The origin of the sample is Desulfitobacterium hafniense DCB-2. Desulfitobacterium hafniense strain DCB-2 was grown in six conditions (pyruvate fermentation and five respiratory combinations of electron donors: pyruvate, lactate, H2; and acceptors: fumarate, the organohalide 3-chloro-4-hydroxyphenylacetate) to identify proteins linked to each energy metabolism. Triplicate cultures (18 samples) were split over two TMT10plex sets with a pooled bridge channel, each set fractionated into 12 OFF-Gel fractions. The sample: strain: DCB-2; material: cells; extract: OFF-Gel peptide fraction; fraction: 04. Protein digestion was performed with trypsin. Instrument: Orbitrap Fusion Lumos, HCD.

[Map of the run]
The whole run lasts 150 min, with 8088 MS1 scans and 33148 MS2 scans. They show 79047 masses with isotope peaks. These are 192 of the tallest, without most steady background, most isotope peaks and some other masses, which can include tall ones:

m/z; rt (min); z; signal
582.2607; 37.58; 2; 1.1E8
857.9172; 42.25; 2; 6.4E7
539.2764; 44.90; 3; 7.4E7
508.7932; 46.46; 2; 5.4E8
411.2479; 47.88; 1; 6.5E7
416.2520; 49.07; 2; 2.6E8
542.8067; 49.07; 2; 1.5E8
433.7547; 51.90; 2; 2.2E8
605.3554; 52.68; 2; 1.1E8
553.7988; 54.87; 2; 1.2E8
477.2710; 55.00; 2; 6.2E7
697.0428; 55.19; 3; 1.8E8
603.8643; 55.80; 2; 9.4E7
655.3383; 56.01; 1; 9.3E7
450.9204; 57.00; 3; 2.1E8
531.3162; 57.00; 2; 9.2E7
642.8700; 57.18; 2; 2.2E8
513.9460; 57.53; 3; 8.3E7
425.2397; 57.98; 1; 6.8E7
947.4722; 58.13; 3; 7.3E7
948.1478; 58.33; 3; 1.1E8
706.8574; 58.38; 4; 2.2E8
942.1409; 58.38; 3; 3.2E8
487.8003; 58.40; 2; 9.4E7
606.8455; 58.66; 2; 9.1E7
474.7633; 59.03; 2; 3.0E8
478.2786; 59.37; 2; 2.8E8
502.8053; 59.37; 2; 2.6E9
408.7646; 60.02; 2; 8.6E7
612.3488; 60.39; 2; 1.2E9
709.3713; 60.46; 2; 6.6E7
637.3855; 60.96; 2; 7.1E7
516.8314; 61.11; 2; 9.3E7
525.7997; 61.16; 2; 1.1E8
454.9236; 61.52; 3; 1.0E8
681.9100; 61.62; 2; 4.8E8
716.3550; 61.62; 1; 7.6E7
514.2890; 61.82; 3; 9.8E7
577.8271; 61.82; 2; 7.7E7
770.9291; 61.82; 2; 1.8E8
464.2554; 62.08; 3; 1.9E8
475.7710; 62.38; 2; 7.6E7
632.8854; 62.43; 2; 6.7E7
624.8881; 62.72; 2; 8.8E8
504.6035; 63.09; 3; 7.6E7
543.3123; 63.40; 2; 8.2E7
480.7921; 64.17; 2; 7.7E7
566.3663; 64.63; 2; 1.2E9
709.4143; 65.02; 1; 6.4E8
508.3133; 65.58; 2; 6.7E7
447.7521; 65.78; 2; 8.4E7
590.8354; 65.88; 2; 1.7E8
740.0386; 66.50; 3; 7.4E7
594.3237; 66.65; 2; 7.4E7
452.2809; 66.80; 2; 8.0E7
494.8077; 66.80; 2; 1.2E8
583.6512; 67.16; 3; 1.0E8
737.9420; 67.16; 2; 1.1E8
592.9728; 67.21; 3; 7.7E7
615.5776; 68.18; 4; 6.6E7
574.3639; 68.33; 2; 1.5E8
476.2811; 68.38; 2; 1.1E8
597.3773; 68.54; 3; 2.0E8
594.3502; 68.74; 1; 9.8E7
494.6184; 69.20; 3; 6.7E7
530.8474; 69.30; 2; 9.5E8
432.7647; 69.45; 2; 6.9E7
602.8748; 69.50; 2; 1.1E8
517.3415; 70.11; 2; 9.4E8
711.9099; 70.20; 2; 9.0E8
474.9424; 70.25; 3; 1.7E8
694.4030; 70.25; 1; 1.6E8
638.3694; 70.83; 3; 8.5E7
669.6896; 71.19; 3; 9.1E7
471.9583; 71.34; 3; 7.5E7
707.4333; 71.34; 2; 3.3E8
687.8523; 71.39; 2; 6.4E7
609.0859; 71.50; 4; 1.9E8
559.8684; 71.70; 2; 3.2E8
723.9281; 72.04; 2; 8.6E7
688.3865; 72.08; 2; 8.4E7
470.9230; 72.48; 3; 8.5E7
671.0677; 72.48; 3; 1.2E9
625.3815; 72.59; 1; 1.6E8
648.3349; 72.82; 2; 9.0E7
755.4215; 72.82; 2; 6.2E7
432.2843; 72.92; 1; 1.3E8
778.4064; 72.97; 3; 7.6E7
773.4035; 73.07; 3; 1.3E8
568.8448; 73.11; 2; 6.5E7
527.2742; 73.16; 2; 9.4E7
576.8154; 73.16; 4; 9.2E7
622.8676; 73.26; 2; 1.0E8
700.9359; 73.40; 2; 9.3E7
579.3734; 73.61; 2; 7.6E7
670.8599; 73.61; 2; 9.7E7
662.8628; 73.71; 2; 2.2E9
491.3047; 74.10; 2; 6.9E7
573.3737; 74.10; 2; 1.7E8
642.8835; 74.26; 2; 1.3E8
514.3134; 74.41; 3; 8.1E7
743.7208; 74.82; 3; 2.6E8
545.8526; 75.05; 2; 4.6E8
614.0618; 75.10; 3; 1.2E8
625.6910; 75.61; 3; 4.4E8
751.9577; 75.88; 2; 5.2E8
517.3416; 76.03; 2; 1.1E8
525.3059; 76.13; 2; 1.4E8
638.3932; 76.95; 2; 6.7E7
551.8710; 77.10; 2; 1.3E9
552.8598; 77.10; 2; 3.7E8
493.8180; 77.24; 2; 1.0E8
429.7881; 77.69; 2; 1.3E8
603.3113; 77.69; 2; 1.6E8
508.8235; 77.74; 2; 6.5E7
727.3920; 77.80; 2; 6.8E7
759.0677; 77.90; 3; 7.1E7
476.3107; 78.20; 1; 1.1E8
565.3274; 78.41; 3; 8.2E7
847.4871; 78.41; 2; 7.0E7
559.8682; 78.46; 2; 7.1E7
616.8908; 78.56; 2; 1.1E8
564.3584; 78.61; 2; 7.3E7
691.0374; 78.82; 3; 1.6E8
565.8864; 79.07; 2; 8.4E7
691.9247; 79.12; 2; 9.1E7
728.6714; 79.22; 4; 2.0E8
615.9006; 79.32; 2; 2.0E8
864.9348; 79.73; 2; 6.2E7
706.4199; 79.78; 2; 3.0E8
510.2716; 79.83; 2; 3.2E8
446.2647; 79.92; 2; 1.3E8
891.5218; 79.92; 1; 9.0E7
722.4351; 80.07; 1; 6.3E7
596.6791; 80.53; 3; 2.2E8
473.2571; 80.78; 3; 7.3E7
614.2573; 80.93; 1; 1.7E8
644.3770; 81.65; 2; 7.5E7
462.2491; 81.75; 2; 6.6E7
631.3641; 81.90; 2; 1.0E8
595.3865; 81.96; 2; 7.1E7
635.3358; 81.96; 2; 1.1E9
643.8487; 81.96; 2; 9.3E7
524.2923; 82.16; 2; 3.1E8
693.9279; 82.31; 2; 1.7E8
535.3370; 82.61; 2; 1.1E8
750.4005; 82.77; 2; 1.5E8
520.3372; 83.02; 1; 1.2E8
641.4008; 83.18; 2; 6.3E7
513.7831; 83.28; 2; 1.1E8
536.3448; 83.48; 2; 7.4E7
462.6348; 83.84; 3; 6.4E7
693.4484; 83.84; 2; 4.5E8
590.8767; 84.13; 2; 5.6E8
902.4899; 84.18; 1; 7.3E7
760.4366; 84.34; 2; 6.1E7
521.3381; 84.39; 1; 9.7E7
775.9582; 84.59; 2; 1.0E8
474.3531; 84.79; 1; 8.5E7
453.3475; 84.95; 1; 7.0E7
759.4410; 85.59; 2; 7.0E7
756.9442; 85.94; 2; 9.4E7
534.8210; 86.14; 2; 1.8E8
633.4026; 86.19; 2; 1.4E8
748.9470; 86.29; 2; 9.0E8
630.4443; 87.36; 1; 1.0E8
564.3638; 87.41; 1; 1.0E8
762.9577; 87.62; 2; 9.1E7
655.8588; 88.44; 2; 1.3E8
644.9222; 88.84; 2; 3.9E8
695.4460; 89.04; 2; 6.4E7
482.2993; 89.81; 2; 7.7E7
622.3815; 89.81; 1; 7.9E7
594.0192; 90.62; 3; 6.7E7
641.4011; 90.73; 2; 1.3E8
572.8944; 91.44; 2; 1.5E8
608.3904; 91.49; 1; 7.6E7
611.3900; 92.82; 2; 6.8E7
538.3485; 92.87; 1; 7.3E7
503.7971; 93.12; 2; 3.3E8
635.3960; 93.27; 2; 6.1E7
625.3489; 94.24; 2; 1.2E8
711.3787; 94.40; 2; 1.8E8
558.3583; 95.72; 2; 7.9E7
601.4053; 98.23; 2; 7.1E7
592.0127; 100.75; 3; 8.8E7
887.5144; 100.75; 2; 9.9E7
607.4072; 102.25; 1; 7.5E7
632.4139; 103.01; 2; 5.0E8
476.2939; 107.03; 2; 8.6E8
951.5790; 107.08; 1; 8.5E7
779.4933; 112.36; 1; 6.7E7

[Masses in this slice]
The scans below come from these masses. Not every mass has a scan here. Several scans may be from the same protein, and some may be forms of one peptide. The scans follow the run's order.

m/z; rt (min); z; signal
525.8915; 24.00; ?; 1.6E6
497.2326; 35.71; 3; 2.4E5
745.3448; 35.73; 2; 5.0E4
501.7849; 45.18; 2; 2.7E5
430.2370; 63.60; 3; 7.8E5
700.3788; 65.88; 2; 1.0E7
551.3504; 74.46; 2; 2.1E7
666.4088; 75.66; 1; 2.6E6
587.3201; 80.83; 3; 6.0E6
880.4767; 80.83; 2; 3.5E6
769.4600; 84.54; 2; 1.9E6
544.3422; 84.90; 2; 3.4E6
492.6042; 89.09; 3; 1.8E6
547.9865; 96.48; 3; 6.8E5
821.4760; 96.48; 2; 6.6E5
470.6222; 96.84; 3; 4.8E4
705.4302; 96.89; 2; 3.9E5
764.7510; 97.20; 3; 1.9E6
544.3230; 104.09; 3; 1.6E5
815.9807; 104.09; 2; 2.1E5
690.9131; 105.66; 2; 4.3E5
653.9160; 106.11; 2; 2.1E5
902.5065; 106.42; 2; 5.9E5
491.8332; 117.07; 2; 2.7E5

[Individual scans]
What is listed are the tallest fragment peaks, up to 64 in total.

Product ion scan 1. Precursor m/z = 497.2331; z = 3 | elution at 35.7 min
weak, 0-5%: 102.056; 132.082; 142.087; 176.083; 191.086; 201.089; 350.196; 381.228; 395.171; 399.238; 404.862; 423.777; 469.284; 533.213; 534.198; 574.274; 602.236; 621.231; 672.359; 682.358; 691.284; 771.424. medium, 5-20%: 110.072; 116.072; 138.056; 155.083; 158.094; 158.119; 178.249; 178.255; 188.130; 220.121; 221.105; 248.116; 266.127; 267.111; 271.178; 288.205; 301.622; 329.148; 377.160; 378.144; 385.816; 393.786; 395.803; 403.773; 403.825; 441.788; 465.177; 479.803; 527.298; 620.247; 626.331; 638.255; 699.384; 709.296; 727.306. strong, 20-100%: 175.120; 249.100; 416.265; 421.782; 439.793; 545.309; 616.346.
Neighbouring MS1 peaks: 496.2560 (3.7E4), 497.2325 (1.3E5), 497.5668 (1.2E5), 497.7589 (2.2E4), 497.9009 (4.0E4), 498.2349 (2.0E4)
Possible identities: {"QHESSSAM[Oxidation]AEQLR": "near certain, 99%"}
From: Phage shock protein A, PspA (Dhaf_3317, B8G2I5)
Peak identities:
616.346,y(5)
249.100,b(2)-NH3
416.265,y(3)
175.120,y(1)
545.309,y(4)
248.116,b(2)-H2O
699.384,y(6)-CH4SO
110.072,Imm-H
378.144,b(3)-NH3
288.205,y(2)
158.094,y(1)-NH3
465.177,b(4)-NH3
271.178,y(2)-NH3
377.160,b(3)-H2O
266.127,b(2)
727.306,b(7)
709.296,b(7)-H2O
527.298,y(4)-H2O
329.148,int. AEQ
638.255,b(6)-H2O
399.238,y(3)-NH3
395.171,b(3)
102.056,Imm-E

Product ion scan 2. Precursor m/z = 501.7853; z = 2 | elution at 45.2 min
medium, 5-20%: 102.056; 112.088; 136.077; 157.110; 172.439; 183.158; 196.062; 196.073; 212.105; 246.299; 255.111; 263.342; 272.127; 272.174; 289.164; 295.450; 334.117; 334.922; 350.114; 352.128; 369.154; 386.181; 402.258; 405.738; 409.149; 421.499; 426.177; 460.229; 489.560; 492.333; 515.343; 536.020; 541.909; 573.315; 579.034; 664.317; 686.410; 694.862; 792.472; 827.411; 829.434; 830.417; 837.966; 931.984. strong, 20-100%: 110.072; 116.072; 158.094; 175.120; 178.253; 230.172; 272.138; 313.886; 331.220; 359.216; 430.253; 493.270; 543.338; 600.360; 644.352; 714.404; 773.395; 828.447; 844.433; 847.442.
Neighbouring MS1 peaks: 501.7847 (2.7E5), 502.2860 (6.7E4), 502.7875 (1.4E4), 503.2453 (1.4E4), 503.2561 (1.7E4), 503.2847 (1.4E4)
Possible identities: {"[TMT6plex]-EALGNNR": "near certain, 99%"}
From: Phage shock protein A, PspA (Dhaf_3317, B8G2I5)
Peak identities:
430.253,b(2)
175.120,y(1)
230.172,whole tag
600.360,b(4)
644.352,y(6)
359.216,b(1)
543.338,b(3)
714.404,b(5)
272.138,y(2)-NH3
331.220,a(1)
493.270,p-NH3^2
158.094,y(1)-NH3
828.447,b(6)
686.410,a(5)
573.315,y(5)
402.258,a(2)
515.343,a(3)
289.164,y(2)
112.088,Imm-R-NH3
460.229,y(4)
386.181,y(3)-NH3
102.056,Imm-E
157.110,y(1)-H2O

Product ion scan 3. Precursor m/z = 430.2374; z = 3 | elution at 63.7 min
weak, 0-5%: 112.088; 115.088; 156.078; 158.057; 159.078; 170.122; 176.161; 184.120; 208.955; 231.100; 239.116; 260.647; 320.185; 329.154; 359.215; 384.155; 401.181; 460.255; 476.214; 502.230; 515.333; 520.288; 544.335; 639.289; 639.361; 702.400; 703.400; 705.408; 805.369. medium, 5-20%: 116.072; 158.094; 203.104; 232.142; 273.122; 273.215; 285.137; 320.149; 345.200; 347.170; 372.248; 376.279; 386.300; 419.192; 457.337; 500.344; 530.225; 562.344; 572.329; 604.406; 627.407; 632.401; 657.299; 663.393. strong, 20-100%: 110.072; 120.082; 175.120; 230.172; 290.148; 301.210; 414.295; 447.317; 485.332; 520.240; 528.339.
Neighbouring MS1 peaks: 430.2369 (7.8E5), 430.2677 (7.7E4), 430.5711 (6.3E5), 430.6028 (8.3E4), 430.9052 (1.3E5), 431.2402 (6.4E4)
Possible identities: {"[TMT6plex]-ALAFHTEDR": "near certain, 99%"}
From: short-chain-enoyl-CoA hydratase (Dhaf_2856, B8FXG0)
Peak identities:
110.072,Imm-H
485.332,b(3)
414.295,b(2)
175.120,y(1)
120.082,Imm-F
301.210,b(1)
520.240,y(4)
230.172,whole tag
290.148,y(2)
632.401,b(4)
273.215,a(1)
386.300,a(2)
457.337,a(3)
158.094,y(1)-NH3
657.299,y(5)
604.406,a(4)
273.122,y(2)-NH3
419.192,y(3)
320.149,y(5)-H2O^2
203.104,int. TE-CO
285.137,int. FH
329.154,y(5)^2
231.100,int. TE
239.116,int. HT
112.088,Imm-R-NH3
639.289,y(5)-H2O
401.181,y(3)-H2O
502.230,y(4)-H2O

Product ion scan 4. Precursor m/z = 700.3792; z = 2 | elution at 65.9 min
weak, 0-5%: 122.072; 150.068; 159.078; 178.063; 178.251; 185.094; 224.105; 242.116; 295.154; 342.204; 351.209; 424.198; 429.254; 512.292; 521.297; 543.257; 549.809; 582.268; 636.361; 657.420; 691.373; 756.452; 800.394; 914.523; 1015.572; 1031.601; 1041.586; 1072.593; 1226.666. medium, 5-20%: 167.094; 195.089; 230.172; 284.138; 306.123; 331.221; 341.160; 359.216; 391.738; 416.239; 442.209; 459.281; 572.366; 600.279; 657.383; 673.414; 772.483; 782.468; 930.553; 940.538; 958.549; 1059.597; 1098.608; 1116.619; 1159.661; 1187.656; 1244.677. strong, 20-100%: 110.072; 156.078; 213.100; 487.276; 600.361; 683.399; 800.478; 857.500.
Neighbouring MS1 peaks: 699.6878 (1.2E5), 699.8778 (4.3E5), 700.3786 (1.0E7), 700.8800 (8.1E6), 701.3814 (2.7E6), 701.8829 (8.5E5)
Possible identities: {"[TMT6plex]-EGALTVGTTGAGH": "near certain, 99%"}
From: Carboxyl-terminal protease (Dhaf_4427, B8FVN0)
Peak identities:
156.078,y(1)
213.100,y(2)
110.072,Imm-H
600.361,b(4)
487.276,b(3)
857.500,b(7)
800.478,b(6)
683.399,b(5)-H2O
1116.619,b(10)
195.089,y(2)-H2O
341.160,y(4)
230.172,whole tag
958.549,b(8)
359.216,b(1)
459.281,a(3)
782.468,b(6)-H2O
284.138,y(3)
1187.656,b(11)
416.239,b(2)
572.366,a(4)
1244.677,b(12)
442.209,y(5)
930.553,a(8)
772.483,a(6)
1098.608,b(10)-H2O
600.279,y(7)
940.538,b(8)-H2O
1059.597,b(9)
331.221,a(1)
1159.661,a(11)
1041.586,b(9)-H2O
691.373,p-H2O^2
159.078,int. GT
1031.601,a(9)
582.268,y(7)-H2O
424.198,y(5)-H2O
543.257,y(6)
800.394,y(9)
1226.666,b(12)-H2O

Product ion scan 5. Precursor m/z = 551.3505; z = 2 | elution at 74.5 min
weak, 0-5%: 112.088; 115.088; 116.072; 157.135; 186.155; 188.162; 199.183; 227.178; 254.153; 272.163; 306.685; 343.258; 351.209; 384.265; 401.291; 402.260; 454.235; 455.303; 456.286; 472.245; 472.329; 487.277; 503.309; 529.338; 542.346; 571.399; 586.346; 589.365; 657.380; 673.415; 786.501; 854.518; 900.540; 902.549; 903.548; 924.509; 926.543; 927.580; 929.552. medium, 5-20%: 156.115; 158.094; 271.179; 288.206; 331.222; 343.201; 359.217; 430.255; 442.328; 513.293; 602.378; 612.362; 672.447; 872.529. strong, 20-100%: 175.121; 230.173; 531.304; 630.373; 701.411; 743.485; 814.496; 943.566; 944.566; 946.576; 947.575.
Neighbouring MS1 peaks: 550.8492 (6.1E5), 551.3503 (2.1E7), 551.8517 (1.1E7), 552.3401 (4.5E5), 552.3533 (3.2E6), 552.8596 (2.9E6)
Possible identities: {"[TMT6plex]-EATVAIIR": "near certain, 99%"}
From: Fructose-1,6-bisphosphate aldolase, class II (Dhaf_4839, B8FZ82)
Peak identities:
701.411,b(5)
175.121,y(1)
630.373,b(4)
814.496,b(6)
531.304,b(3)
743.485,y(7)
230.173,whole tag
359.217,b(1)
271.179,y(2)-NH3
430.255,b(2)
331.222,a(1)
158.094,y(1)-NH3
672.447,y(6)
602.378,a(4)
513.293,b(3)-H2O
288.206,y(2)
343.201,int. ATVA
612.362,b(4)-H2O
472.329,y(4)
786.501,a(6)
571.399,y(5)
272.163,int. ATV
254.153,int. ATV-H2O
673.415,a(5)
542.346,p-H2O^2
199.183,int. II-CO
384.265,y(3)-NH3
927.580,b(7)
503.309,a(3)
402.260,a(2)
401.291,y(3)
227.178,int. II
112.088,Imm-R-NH3
455.303,y(4)-NH3

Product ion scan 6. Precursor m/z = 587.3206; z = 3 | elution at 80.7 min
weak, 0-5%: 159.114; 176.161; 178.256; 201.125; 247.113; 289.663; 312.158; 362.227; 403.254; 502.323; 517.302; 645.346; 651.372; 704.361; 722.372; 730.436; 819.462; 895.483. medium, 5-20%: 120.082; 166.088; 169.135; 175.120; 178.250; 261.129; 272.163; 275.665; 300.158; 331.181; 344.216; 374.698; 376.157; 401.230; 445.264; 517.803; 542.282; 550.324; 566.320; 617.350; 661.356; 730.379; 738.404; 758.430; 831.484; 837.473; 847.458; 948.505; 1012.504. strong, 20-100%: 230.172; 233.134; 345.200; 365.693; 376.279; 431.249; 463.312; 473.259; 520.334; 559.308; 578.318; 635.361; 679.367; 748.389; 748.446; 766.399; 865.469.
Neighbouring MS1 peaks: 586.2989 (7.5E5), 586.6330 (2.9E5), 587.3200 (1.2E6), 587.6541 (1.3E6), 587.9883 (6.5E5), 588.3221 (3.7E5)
Possible identities: {"[TMT6plex]-NSFTSVM[Oxidation]IDGSK[TMT6plex]": "near certain, 99%"}
From: Fructose-1,6-bisphosphate aldolase, class II (Dhaf_4839, B8FZ82)
Peak identities:
520.334,y(3)
635.361,y(4)
766.399,b(5)
748.389,b(5)-H2O
230.172,whole tag
748.446,y(5)
865.469,b(6)
679.367,b(4)
376.279,y(1)
431.249,b(2)
578.318,b(3)
463.312,y(2)
233.134,int. M[Oxidation]I-CO
661.356,b(4)-H2O
837.473,a(6)
120.082,Imm-F
738.404,a(5)
831.484,y(6)-CH4SO
847.458,b(6)-H2O
1012.504,b(7)
344.216,b(1)
550.324,a(3)
948.505,b(7)-CH4SO
617.350,y(4)-H2O
376.157,int. M[Oxidation]ID
261.129,int. M[Oxidation]I
247.113,int. VM[Oxidation]
403.254,a(2)
502.323,y(3)-H2O
651.372,a(4)
730.436,y(5)-H2O
895.483,y(6)

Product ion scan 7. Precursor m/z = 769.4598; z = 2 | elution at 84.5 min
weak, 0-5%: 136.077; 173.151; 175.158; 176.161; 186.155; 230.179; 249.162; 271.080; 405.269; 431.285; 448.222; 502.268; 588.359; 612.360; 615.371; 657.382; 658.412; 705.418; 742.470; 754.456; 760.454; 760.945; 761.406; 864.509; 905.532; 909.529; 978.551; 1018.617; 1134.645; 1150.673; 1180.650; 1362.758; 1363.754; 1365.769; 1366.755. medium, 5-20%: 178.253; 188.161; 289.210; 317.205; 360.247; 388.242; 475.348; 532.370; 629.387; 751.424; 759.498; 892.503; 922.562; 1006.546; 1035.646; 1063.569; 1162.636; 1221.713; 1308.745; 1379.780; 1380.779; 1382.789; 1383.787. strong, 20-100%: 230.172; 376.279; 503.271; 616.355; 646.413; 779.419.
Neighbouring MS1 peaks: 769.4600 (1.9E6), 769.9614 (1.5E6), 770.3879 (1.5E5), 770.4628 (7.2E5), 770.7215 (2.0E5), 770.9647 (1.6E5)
Possible identities: {"[TMT6plex]-SADIYLNGVK[TMT6plex]": "near certain, 99%"}
From: Phenylalanine--tRNA ligase beta subunit (pheT, B8G0L9)
Peak identities:
503.271,b(3)
230.172,whole tag
779.419,b(5)
376.279,y(1)
616.355,b(4)
646.413,y(4)
922.562,y(6)
532.370,y(3)
892.503,b(6)
1035.646,y(7)
759.498,y(5)
1063.569,b(8)
1006.546,b(7)
317.205,b(1)
751.424,a(5)
1162.636,b(9)
475.348,y(2)
388.242,b(2)
289.210,a(1)
629.387,y(4)-NH3
1221.713,y(9)
360.247,a(2)
136.077,Imm-Y
864.509,a(6)
1150.673,y(8)
760.945,p-NH3^2
1134.645,a(9)
588.359,a(4)
760.454,p-H2O^2
978.551,a(7)
742.470,y(5)-NH3
1018.617,y(7)-NH3
761.406,b(5)-H2O
905.532,y(6)-NH3
448.222,int. YLNG

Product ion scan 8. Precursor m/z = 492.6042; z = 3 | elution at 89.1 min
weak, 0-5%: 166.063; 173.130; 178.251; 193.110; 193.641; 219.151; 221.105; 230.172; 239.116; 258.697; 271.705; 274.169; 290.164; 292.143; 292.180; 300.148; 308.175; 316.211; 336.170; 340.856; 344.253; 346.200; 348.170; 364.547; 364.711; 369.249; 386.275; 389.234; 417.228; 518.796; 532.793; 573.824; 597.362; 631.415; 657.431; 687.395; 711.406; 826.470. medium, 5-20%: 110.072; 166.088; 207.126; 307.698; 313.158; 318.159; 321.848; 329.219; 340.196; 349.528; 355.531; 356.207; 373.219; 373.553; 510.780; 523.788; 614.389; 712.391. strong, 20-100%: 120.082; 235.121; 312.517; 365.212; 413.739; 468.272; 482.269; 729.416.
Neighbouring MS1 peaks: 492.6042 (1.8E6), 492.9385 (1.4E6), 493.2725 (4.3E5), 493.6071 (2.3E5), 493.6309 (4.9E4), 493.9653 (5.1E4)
Possible identities: {"[TMT6plex]-RLDDPHTVFF": "near certain, 99%"}
From: Carboxyl-terminal protease (Dhaf_4427, B8FVN0)
Peak identities:
365.212,b(4)^2
120.082,Imm-F
729.416,b(4)
235.121,int. PH
482.269,b(6)^2
413.739,b(5)^2
307.698,b(3)^2
523.788,b(7)-H2O^2
110.072,Imm-H
318.159,int. PHT-H2O
166.088,y(1)
207.126,int. PH-CO
313.158,y(2)
712.391,b(4)-NH3
614.389,b(3)
356.207,b(4)-H2O^2
336.170,int. PHT
711.406,b(4)-H2O
826.470,b(5)
532.793,b(7)^2
597.362,b(3)-NH3
230.172,whole tag
386.275,b(1)
221.105,int. HT-H2O
239.116,int. HT
193.641,b(1)^2

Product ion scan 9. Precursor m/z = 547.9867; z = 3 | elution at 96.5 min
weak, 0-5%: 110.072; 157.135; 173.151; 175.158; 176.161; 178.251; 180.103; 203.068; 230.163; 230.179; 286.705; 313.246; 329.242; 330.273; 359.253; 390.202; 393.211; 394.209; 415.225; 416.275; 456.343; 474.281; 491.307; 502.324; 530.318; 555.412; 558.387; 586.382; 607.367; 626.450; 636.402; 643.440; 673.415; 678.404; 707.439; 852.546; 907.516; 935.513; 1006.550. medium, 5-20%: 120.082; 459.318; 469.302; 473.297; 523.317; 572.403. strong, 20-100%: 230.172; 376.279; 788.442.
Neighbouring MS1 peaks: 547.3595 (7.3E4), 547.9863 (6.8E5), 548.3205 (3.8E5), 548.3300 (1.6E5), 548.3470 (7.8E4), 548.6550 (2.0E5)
Possible identities: {"[TMT6plex]-VSGISDFALM[Oxidation]K[TMT6plex]": "near certain, 99%"}
From: Adenylosuccinate synthetase (purA, B8G0I5)
Peak identities:
376.279,y(1)
230.172,whole tag
788.442,b(6)
120.082,Imm-F
459.318,y(2)-CH4SO
473.297,b(3)
523.317,y(2)
572.403,y(3)-CH4SO
586.382,b(4)
935.513,b(7)
1006.550,b(8)
636.402,y(3)
643.440,y(4)-CH4SO
329.242,b(1)
673.415,b(5)
203.068,int. SD
558.387,a(4)
359.253,y(1)-NH3
907.516,a(7)
707.439,y(4)
416.275,b(2)

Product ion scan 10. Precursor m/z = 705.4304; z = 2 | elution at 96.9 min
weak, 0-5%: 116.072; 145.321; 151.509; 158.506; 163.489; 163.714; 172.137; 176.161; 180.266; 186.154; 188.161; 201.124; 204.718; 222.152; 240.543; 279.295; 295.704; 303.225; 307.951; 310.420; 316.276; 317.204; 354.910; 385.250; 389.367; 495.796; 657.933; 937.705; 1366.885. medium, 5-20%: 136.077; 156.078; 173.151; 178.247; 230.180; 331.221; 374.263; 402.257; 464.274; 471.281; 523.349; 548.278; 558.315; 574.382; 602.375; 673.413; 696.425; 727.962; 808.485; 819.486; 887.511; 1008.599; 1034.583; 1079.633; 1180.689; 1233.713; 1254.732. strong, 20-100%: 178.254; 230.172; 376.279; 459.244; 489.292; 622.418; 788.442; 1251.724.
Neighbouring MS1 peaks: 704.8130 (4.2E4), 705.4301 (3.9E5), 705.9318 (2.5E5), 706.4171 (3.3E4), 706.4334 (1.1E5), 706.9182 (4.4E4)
Possible identities: {"[TMT6plex]-TASLADVFK[TMT6plex]": "near certain, 99%"}
From: MAE-28990/MAE-18760-like HEPN domain-containing protein (Dhaf_0644, B8FVS3)
Peak identities:
230.172,whole tag
788.442,b(6)
376.279,y(1)
622.418,y(3)
489.292,b(3)
331.221,b(1)
696.425,p-H2O^2
523.349,y(2)
887.511,b(7)
673.413,b(5)
1008.599,y(7)
1034.583,b(8)
808.485,y(5)
402.257,b(2)
1079.633,y(8)
574.382,a(4)
602.375,b(4)
471.281,b(3)-H2O
374.263,a(2)
303.225,a(1)
495.796,y(7)-H2O^2

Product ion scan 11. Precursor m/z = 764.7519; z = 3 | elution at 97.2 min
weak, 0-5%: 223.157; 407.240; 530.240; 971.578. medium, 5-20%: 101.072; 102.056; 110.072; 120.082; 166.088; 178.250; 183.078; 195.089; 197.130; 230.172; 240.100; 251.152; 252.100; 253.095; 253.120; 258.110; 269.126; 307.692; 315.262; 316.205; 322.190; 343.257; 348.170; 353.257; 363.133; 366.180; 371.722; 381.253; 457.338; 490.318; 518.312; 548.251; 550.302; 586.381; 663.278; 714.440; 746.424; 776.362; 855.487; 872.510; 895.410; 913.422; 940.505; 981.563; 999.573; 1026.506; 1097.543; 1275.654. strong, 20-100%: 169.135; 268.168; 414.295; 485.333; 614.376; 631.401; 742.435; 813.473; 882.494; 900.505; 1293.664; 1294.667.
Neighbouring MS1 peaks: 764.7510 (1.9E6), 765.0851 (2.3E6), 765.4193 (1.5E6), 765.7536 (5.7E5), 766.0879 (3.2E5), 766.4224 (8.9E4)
Possible identities: {"[TMT6plex]-LAAEQASVPVALHLDHGTSF": "near certain, 99%"}
From: Fructose-1,6-bisphosphate aldolase, class II (Dhaf_4839, B8FZ82)
Peak identities:
614.376,b(4)
485.333,b(3)
742.435,b(5)
882.494,b(7)-H2O
900.505,b(7)
414.295,b(2)
813.473,b(6)
268.168,int. PVA
169.135,int. VP-CO
1294.667,y(12)+i
631.401,int. PVALHL
1293.664,y(12)
110.072,Imm-H
197.130,int. VP
343.257,b(1)
913.422,y(8)
518.312,int. PVALH
981.563,b(8)-H2O
548.251,y(5)
366.180,int. HLD
230.172,whole tag
251.152,int. LH
999.573,b(8)
1097.543,y(10)
586.381,a(4)
381.253,int. PVAL
872.510,a(7)
101.072,Imm-Q
240.100,int. EQ-H2O
714.440,a(5)
102.056,Imm-E
776.362,y(7)
322.190,int. ALH
253.120,y(2)
253.095,int. DH
166.088,y(1)
195.089,int. HG
663.278,y(6)
1026.506,y(9)
120.082,Imm-F
895.410,y(8)-H2O
315.262,a(1)
258.110,int. EQ
1275.654,y(12)-H2O
457.338,a(3)
971.578,a(8)
223.157,int. LH-CO
530.240,y(5)-H2O

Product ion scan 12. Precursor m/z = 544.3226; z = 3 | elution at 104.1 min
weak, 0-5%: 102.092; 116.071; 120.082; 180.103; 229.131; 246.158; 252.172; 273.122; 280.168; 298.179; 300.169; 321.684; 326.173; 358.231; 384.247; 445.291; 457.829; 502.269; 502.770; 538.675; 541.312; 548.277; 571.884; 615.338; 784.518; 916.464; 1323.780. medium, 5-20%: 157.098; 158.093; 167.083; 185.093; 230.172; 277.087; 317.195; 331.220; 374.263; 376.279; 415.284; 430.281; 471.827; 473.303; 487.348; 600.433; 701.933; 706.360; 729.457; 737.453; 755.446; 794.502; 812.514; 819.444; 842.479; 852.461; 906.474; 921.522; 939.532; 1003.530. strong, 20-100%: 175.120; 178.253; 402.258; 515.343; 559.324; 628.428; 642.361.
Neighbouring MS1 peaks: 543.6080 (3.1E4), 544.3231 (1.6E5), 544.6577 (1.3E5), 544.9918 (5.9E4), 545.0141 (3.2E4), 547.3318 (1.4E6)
Possible identities: {"[TMT6plex]-TALLPSIM[Oxidation]EIAAR": "near certain, 99%"}
From: Phenylalanine--tRNA ligase beta subunit (pheT, B8G0L9)
Peak identities:
515.343,b(3)
628.428,b(4)
402.258,b(2)
642.361,y(12)-NH3^2
175.120,y(1)
559.324,y(5)
939.532,y(9)-CH4SO
706.360,y(6)
487.348,a(3)
842.479,y(8)-CH4SO
812.514,b(6)
230.172,whole tag
430.281,y(4)
331.220,b(1)
185.093,int. PS
794.502,b(6)-H2O
317.195,y(3)
755.446,y(7)-CH4SO
167.083,int. PS-H2O
600.433,a(4)
157.098,int. PS-CO
158.093,y(1)-NH3
906.474,y(8)
1003.530,y(9)
374.263,a(2)
819.444,y(7)
277.087,int. M[Oxidation]E
280.168,y(5)^2
229.131,y(2)-NH3
246.158,y(2)
300.169,y(3)-NH3
502.770,y(9)^2+i
541.312,y(5)-H2O
784.518,a(6)
502.269,y(9)^2
384.247,b(2)-H2O
298.179,int. LPS

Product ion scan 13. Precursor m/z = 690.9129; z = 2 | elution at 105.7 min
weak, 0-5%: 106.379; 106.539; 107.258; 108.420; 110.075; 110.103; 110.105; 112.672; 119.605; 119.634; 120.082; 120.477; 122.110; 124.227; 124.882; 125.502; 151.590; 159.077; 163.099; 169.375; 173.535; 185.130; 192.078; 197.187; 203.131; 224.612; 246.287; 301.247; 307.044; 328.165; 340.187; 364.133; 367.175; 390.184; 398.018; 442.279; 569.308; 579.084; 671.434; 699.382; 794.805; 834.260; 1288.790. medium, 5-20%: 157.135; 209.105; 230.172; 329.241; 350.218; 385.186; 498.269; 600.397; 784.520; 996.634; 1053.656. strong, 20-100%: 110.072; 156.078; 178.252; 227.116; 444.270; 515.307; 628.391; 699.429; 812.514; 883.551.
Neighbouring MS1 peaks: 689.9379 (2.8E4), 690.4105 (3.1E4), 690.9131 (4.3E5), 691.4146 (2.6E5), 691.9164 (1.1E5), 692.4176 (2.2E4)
Possible identities: {"[TMT6plex]-VDALAIAIGTAH": "near certain, 99%"}
From: Fructose-1,6-bisphosphate aldolase, class II (Dhaf_4839, B8FZ82)
Peak identities:
699.429,b(5)
156.078,y(1)
883.551,b(7)
812.514,b(6)
628.391,b(4)
110.072,Imm-H
444.270,b(2)
515.307,b(3)
227.116,y(2)
230.172,whole tag
385.186,y(4)
600.397,a(4)
209.105,y(2)-H2O
996.634,b(8)
1053.656,b(9)
329.241,b(1)
157.135,int. AL-CO
784.520,a(6)
498.269,y(5)
185.130,int. AL
569.308,y(6)
367.175,y(4)-H2O
671.434,a(5)
301.247,a(1)
328.165,y(3)
159.077,int. GT

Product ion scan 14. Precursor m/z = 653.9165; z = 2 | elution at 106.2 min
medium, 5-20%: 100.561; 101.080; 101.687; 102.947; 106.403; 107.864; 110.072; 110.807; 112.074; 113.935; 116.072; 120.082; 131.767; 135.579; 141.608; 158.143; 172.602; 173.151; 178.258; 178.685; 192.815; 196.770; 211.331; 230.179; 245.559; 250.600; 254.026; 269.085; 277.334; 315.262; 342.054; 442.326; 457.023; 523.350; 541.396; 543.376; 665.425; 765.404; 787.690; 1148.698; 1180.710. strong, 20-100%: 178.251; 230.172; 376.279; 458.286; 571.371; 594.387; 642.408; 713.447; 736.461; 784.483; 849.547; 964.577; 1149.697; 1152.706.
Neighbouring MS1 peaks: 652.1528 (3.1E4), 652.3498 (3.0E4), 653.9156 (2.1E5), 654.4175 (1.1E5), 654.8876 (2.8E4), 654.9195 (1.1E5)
Possible identities: {"[TMT6plex]-LDLAAAFK[TMT6plex]": "near certain, 99%"}
From: Transcriptional regulator, CdaR (Dhaf_2347, B8FTE4)
Peak identities:
230.172,whole tag
458.286,b(2)
849.547,y(6)
376.279,y(1)
642.408,b(4)
713.447,b(5)
736.461,y(5)
571.371,b(3)
964.577,y(7)
784.483,b(6)
594.387,y(3)
315.262,a(1)
523.350,y(2)
543.376,a(3)
665.425,y(4)
120.082,Imm-F

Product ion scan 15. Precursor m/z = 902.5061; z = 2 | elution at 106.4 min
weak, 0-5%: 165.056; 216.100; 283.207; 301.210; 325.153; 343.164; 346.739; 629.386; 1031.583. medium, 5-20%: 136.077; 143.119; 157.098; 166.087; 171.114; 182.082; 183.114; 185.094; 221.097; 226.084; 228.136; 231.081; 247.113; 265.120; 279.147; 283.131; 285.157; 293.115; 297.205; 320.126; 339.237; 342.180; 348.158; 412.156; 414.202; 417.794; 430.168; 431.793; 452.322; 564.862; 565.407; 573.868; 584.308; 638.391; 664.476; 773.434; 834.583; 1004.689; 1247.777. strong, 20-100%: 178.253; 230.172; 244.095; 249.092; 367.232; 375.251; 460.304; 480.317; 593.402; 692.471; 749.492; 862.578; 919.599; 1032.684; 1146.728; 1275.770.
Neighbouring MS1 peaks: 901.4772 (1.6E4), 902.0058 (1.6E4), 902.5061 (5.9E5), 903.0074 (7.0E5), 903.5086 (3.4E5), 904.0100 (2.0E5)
Possible identities: {"[TMT6plex]-HLLVGLGLNEVM[Oxidation]TY": "near certain, 99%"}
From: Phenylalanine--tRNA ligase beta subunit (pheT, B8G0L9)
Peak identities:
593.402,b(3)
480.317,b(2)
692.471,b(4)
919.599,b(7)
749.492,b(5)
367.232,b(1)
460.304,b(7)^2
862.578,b(6)
230.172,whole tag
1032.684,b(8)
1275.770,b(10)
244.095,int. NE
249.092,int. M[Oxidation]T
1146.728,b(9)
412.156,y(3)-H2O
638.391,b(10)^2
834.583,a(6)
182.082,y(1)
339.237,a(1)
573.868,b(9)^2
221.097,int. M[Oxidation]T-CO
1247.777,a(10)
664.476,a(4)
1004.689,a(8)
283.131,y(2)
285.157,int. GLN
265.120,y(2)-H2O
247.113,int. VM[Oxidation]
565.407,a(3)
430.168,y(3)
452.322,a(2)
414.202,int. GLNE
226.084,int. NE-H2O
228.136,int. LN
564.862,b(9)-H2O^2
157.098,int. VG
171.114,int. GL
143.119,int. GL-CO
136.077,Imm-Y
231.081,int. M[Oxidation]T-H2O
343.164,int. NEV
216.100,int. NE-CO
325.153,int. NEV-H2O
629.386,b(10)-H2O^2

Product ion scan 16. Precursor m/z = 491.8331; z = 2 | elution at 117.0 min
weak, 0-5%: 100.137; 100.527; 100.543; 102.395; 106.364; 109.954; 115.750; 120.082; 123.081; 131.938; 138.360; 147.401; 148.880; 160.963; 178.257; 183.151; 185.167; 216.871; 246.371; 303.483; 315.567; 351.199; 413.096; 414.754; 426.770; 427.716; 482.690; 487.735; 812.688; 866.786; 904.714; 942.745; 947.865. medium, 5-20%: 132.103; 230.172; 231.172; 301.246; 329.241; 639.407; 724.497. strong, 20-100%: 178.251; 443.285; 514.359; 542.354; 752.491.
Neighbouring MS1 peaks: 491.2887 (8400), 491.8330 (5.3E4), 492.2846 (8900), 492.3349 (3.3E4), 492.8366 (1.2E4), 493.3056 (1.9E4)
Possible identities: {"[TMT6plex]-VNVPIVL": "very likely, 95%"}
From: Fructose-1,6-bisphosphate aldolase, class II (Dhaf_4839, B8FZ82)
Peak identities:
542.354,b(3)
443.285,b(2)
514.359,a(3)
752.491,b(5)
724.497,a(5)
639.407,b(4)
231.172,y(2)
329.241,b(1)
230.172,whole tag
132.103,y(1)
301.246,a(1)

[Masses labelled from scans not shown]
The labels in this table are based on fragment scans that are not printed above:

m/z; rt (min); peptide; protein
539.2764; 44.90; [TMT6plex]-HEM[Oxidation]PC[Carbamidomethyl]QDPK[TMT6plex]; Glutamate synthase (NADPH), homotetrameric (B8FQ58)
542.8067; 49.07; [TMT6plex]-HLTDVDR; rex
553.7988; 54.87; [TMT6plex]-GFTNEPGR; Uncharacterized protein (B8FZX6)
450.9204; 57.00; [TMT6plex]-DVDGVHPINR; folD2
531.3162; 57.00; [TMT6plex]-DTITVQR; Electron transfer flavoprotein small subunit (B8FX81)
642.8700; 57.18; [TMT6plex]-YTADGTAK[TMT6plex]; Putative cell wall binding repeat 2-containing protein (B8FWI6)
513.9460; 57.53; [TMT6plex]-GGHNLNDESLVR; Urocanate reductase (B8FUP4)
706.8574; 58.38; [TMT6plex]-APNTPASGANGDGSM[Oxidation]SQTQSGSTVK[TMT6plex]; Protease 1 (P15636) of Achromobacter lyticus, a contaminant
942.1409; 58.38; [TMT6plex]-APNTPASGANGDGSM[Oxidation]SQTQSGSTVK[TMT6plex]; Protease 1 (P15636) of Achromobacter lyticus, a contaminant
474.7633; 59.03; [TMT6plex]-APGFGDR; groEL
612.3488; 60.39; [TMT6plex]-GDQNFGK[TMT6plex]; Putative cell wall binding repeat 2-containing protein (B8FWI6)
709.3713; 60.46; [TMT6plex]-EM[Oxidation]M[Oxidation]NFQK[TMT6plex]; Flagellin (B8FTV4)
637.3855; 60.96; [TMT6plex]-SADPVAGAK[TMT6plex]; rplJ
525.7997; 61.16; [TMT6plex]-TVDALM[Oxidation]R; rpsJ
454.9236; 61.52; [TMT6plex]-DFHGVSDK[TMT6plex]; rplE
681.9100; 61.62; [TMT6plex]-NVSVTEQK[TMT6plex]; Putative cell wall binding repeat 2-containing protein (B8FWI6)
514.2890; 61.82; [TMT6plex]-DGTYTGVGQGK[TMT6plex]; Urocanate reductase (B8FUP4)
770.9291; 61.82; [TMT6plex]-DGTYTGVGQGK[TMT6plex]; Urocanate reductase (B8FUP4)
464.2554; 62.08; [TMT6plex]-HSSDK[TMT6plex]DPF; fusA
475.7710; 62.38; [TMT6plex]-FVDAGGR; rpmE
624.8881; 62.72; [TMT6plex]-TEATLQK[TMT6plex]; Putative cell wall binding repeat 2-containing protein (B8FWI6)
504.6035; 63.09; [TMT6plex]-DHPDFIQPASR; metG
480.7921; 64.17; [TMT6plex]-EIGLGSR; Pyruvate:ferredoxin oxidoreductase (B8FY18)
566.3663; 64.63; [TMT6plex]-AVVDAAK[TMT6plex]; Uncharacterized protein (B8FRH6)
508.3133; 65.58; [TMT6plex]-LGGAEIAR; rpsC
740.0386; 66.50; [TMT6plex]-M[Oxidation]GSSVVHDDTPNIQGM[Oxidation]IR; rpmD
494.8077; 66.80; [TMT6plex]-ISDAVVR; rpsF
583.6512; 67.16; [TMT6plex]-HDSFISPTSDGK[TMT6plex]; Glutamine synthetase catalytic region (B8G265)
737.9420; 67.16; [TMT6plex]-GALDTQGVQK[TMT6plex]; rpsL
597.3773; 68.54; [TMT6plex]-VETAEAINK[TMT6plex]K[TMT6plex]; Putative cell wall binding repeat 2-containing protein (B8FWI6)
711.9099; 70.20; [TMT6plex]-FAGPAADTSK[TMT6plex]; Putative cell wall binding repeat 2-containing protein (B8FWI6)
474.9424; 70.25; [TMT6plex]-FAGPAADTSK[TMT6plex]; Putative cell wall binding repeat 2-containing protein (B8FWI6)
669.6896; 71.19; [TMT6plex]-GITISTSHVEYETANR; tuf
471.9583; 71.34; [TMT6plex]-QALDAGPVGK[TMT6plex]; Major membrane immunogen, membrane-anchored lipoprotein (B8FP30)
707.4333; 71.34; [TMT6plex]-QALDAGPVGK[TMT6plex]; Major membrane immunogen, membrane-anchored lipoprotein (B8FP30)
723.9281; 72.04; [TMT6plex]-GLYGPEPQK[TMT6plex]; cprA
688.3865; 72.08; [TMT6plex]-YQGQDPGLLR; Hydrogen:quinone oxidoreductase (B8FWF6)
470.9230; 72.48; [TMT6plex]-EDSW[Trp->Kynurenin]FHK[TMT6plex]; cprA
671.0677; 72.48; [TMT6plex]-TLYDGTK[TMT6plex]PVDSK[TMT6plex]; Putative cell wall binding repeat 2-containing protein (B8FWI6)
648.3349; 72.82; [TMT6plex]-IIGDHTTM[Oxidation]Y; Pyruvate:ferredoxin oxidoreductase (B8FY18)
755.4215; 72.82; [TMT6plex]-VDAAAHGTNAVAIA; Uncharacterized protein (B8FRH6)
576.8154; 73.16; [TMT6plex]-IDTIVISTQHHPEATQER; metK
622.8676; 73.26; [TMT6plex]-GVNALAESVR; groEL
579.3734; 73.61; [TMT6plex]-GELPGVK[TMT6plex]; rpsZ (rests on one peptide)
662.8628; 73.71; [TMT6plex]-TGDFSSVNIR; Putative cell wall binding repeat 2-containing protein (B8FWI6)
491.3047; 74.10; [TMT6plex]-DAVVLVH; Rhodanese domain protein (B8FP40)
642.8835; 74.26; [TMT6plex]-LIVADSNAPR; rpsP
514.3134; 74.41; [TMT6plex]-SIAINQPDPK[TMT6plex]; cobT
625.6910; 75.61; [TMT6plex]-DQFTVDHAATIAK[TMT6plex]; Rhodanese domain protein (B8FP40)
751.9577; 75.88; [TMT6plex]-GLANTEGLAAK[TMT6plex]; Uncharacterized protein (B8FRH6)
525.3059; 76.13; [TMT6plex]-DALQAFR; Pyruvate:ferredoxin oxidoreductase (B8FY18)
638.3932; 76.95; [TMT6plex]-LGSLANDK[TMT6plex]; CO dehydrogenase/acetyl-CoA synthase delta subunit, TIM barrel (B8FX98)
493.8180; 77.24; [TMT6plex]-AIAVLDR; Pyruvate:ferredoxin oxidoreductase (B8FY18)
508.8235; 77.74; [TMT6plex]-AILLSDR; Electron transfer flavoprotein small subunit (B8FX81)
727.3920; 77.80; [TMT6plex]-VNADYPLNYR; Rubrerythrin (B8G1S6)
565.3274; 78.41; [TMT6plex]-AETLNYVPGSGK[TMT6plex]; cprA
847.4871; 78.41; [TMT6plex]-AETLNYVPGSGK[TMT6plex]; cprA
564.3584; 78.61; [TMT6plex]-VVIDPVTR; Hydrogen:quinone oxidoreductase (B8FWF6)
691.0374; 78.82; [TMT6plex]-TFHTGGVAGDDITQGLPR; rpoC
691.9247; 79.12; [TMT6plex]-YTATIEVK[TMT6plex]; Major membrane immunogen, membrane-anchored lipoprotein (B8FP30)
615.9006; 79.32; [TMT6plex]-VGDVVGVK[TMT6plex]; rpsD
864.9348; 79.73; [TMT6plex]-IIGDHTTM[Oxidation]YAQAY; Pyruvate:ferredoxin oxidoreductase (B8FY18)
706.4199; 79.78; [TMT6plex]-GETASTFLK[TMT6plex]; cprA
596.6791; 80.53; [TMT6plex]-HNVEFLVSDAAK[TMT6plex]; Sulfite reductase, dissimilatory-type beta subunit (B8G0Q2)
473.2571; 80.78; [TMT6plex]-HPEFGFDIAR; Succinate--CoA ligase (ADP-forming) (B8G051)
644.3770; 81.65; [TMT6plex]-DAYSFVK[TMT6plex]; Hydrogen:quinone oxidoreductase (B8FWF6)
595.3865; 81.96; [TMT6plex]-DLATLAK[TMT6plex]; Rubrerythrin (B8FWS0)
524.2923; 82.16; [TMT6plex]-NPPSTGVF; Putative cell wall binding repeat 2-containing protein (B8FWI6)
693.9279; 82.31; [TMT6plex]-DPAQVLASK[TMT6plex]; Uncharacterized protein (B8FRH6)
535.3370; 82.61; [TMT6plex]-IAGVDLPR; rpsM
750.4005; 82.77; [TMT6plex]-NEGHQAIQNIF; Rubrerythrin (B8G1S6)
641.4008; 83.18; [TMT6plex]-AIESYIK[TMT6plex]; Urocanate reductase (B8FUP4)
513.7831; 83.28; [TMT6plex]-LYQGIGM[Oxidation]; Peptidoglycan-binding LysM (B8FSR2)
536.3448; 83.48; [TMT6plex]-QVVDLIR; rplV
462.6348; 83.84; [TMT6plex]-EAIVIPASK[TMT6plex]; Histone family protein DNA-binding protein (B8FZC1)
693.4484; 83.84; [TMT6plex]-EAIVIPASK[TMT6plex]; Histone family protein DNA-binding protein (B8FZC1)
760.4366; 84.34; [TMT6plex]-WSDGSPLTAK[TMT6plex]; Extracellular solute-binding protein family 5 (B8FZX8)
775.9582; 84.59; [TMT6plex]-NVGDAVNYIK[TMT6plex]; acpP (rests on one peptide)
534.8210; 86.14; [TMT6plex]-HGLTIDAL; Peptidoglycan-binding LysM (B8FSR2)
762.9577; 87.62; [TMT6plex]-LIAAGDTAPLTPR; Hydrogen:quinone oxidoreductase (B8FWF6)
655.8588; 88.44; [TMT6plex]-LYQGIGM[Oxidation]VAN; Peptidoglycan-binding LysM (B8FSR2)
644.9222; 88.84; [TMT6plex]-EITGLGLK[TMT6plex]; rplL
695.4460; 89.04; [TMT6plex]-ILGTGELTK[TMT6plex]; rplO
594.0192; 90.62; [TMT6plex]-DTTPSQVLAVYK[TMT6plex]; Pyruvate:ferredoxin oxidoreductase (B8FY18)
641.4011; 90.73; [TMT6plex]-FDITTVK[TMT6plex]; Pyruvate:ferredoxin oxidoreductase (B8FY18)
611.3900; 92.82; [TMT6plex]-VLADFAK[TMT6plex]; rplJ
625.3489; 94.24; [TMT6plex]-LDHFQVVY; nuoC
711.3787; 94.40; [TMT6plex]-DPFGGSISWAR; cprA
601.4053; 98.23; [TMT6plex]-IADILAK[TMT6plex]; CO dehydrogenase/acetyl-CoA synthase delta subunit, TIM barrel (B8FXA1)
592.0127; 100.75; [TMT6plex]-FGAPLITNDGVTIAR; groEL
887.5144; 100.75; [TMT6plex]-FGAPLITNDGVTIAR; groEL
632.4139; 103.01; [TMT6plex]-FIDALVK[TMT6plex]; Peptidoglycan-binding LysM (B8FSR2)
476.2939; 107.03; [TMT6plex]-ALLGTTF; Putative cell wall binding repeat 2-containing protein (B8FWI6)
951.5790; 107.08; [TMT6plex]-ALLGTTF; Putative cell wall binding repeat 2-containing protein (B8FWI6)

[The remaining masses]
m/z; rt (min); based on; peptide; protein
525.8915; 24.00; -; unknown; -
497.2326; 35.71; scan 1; QHESSSAM[Oxidation]AEQLR; Phage shock protein A, PspA (B8G2I5)
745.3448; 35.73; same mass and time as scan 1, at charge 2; QHESSSAM[Oxidation]AEQLR; Phage shock protein A, PspA (B8G2I5)
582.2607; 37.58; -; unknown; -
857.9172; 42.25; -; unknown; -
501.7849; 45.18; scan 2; [TMT6plex]-EALGNNR; Phage shock protein A, PspA (B8G2I5)
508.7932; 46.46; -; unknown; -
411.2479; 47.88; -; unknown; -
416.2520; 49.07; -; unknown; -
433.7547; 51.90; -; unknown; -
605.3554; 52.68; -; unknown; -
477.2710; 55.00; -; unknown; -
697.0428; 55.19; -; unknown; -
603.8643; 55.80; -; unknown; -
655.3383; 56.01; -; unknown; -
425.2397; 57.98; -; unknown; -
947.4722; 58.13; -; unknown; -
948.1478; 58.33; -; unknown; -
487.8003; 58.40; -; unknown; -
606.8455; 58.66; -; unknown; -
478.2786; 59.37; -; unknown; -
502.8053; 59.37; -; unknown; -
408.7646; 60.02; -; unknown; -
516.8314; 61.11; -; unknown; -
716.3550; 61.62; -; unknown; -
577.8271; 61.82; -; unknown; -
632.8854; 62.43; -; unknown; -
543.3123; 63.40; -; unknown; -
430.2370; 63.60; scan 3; [TMT6plex]-ALAFHTEDR; short-chain-enoyl-CoA hydratase (B8FXG0)
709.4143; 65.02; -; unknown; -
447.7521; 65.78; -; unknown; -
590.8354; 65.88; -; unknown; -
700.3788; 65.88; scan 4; [TMT6plex]-EGALTVGTTGAGH; Carboxyl-terminal protease (B8FVN0)
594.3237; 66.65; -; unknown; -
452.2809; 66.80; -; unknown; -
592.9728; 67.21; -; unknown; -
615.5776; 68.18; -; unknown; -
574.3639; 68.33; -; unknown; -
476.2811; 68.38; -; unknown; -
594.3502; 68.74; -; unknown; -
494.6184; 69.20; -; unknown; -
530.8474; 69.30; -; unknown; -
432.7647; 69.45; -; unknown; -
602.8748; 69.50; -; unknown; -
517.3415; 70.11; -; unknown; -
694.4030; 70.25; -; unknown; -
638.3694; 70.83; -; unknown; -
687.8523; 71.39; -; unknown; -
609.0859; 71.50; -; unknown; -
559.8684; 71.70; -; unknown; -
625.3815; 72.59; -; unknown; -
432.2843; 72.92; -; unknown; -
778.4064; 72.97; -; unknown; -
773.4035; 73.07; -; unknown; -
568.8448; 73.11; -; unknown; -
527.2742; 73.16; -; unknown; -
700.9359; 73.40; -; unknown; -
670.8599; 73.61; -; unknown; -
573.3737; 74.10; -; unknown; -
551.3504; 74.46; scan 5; [TMT6plex]-EATVAIIR; Fructose-1,6-bisphosphate aldolase, class II (B8FZ82)
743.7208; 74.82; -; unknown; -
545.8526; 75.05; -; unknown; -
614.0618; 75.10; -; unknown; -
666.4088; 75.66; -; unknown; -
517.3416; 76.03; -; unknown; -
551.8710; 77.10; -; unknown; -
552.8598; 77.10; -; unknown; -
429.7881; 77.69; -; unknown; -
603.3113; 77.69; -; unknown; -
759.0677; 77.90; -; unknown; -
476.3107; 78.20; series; probably an ethoxylated polymer, one of a series 44.026 Da apart in neutral mass; -
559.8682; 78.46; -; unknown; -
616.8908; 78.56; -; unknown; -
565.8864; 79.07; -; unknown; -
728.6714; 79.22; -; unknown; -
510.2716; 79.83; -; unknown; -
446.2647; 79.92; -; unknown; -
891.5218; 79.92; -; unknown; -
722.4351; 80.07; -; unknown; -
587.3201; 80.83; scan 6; [TMT6plex]-NSFTSVM[Oxidation]IDGSK[TMT6plex]; Fructose-1,6-bisphosphate aldolase, class II (B8FZ82)
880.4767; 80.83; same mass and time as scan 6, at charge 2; [TMT6plex]-NSFTSVM[Oxidation]IDGSK[TMT6plex]; Fructose-1,6-bisphosphate aldolase, class II (B8FZ82)
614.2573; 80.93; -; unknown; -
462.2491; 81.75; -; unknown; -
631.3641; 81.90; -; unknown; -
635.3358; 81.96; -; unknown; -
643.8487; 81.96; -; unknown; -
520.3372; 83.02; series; probably an ethoxylated polymer, one of a series 44.026 Da apart in neutral mass; -
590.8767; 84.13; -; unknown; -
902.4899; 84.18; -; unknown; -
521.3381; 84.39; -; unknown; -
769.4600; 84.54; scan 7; [TMT6plex]-SADIYLNGVK[TMT6plex]; pheT
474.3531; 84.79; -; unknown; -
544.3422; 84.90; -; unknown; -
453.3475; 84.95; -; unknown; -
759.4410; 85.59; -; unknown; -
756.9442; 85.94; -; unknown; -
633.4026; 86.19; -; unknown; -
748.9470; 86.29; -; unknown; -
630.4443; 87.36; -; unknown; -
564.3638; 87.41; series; probably an ethoxylated polymer, one of a series 44.026 Da apart in neutral mass; -
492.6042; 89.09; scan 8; [TMT6plex]-RLDDPHTVFF; Carboxyl-terminal protease (B8FVN0)
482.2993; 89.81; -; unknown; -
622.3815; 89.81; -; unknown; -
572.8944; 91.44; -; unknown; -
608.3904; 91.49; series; probably an ethoxylated polymer, one of a series 44.026 Da apart in neutral mass; -
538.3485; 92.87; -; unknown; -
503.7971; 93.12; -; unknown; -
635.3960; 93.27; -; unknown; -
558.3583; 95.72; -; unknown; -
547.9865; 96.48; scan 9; [TMT6plex]-VSGISDFALM[Oxidation]K[TMT6plex]; purA
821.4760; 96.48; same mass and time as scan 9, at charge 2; [TMT6plex]-VSGISDFALM[Oxidation]K[TMT6plex]; purA
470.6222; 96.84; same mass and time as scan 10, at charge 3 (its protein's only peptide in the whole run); [TMT6plex]-TASLADVFK[TMT6plex]; MAE-28990/MAE-18760-like HEPN domain-containing protein (B8FVS3) (rests on one peptide)
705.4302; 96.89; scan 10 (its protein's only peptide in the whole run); [TMT6plex]-TASLADVFK[TMT6plex]; MAE-28990/MAE-18760-like HEPN domain-containing protein (B8FVS3) (rests on one peptide)
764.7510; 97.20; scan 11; [TMT6plex]-LAAEQASVPVALHLDHGTSF; Fructose-1,6-bisphosphate aldolase, class II (B8FZ82)
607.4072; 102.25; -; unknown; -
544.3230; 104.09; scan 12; [TMT6plex]-TALLPSIM[Oxidation]EIAAR; pheT
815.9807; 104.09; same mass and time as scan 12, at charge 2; [TMT6plex]-TALLPSIM[Oxidation]EIAAR; pheT
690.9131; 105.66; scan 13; [TMT6plex]-VDALAIAIGTAH; Fructose-1,6-bisphosphate aldolase, class II (B8FZ82)
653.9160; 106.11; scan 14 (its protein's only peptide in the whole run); [TMT6plex]-LDLAAAFK[TMT6plex]; Transcriptional regulator, CdaR (B8FTE4) (rests on one peptide)
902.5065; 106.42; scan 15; [TMT6plex]-HLLVGLGLNEVM[Oxidation]TY; pheT
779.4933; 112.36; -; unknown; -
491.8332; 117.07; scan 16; [TMT6plex]-VNVPIVL; Fructose-1,6-bisphosphate aldolase, class II (B8FZ82)

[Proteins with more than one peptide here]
- Scans 1 and 2: 2 peptides of Phage shock protein A, PspA (Dhaf_3317, B8G2I5). These scans cover residues 77-83 and 107-119 of its 222 residues.
- Scans 4 and 8: 2 peptides of Carboxyl-terminal protease (Dhaf_4427, B8FVN0). These scans cover residues 75-84 and 542-554 of its 554 residues.
- Scans 5, 6, 11, 13 and 16: 5 peptides of Fructose-1,6-bisphosphate aldolase, class II (Dhaf_4839, B8FZ82). These scans cover residues 68-87, 96-107, 169-180, 201-207 and 265-272 of its 284 residues.
- Scans 7, 12 and 15: 3 peptides of Phenylalanine--tRNA ligase beta subunit (pheT, B8G0L9). These scans cover residues 506-519, 552-564 and 654-663 of its 801 residues.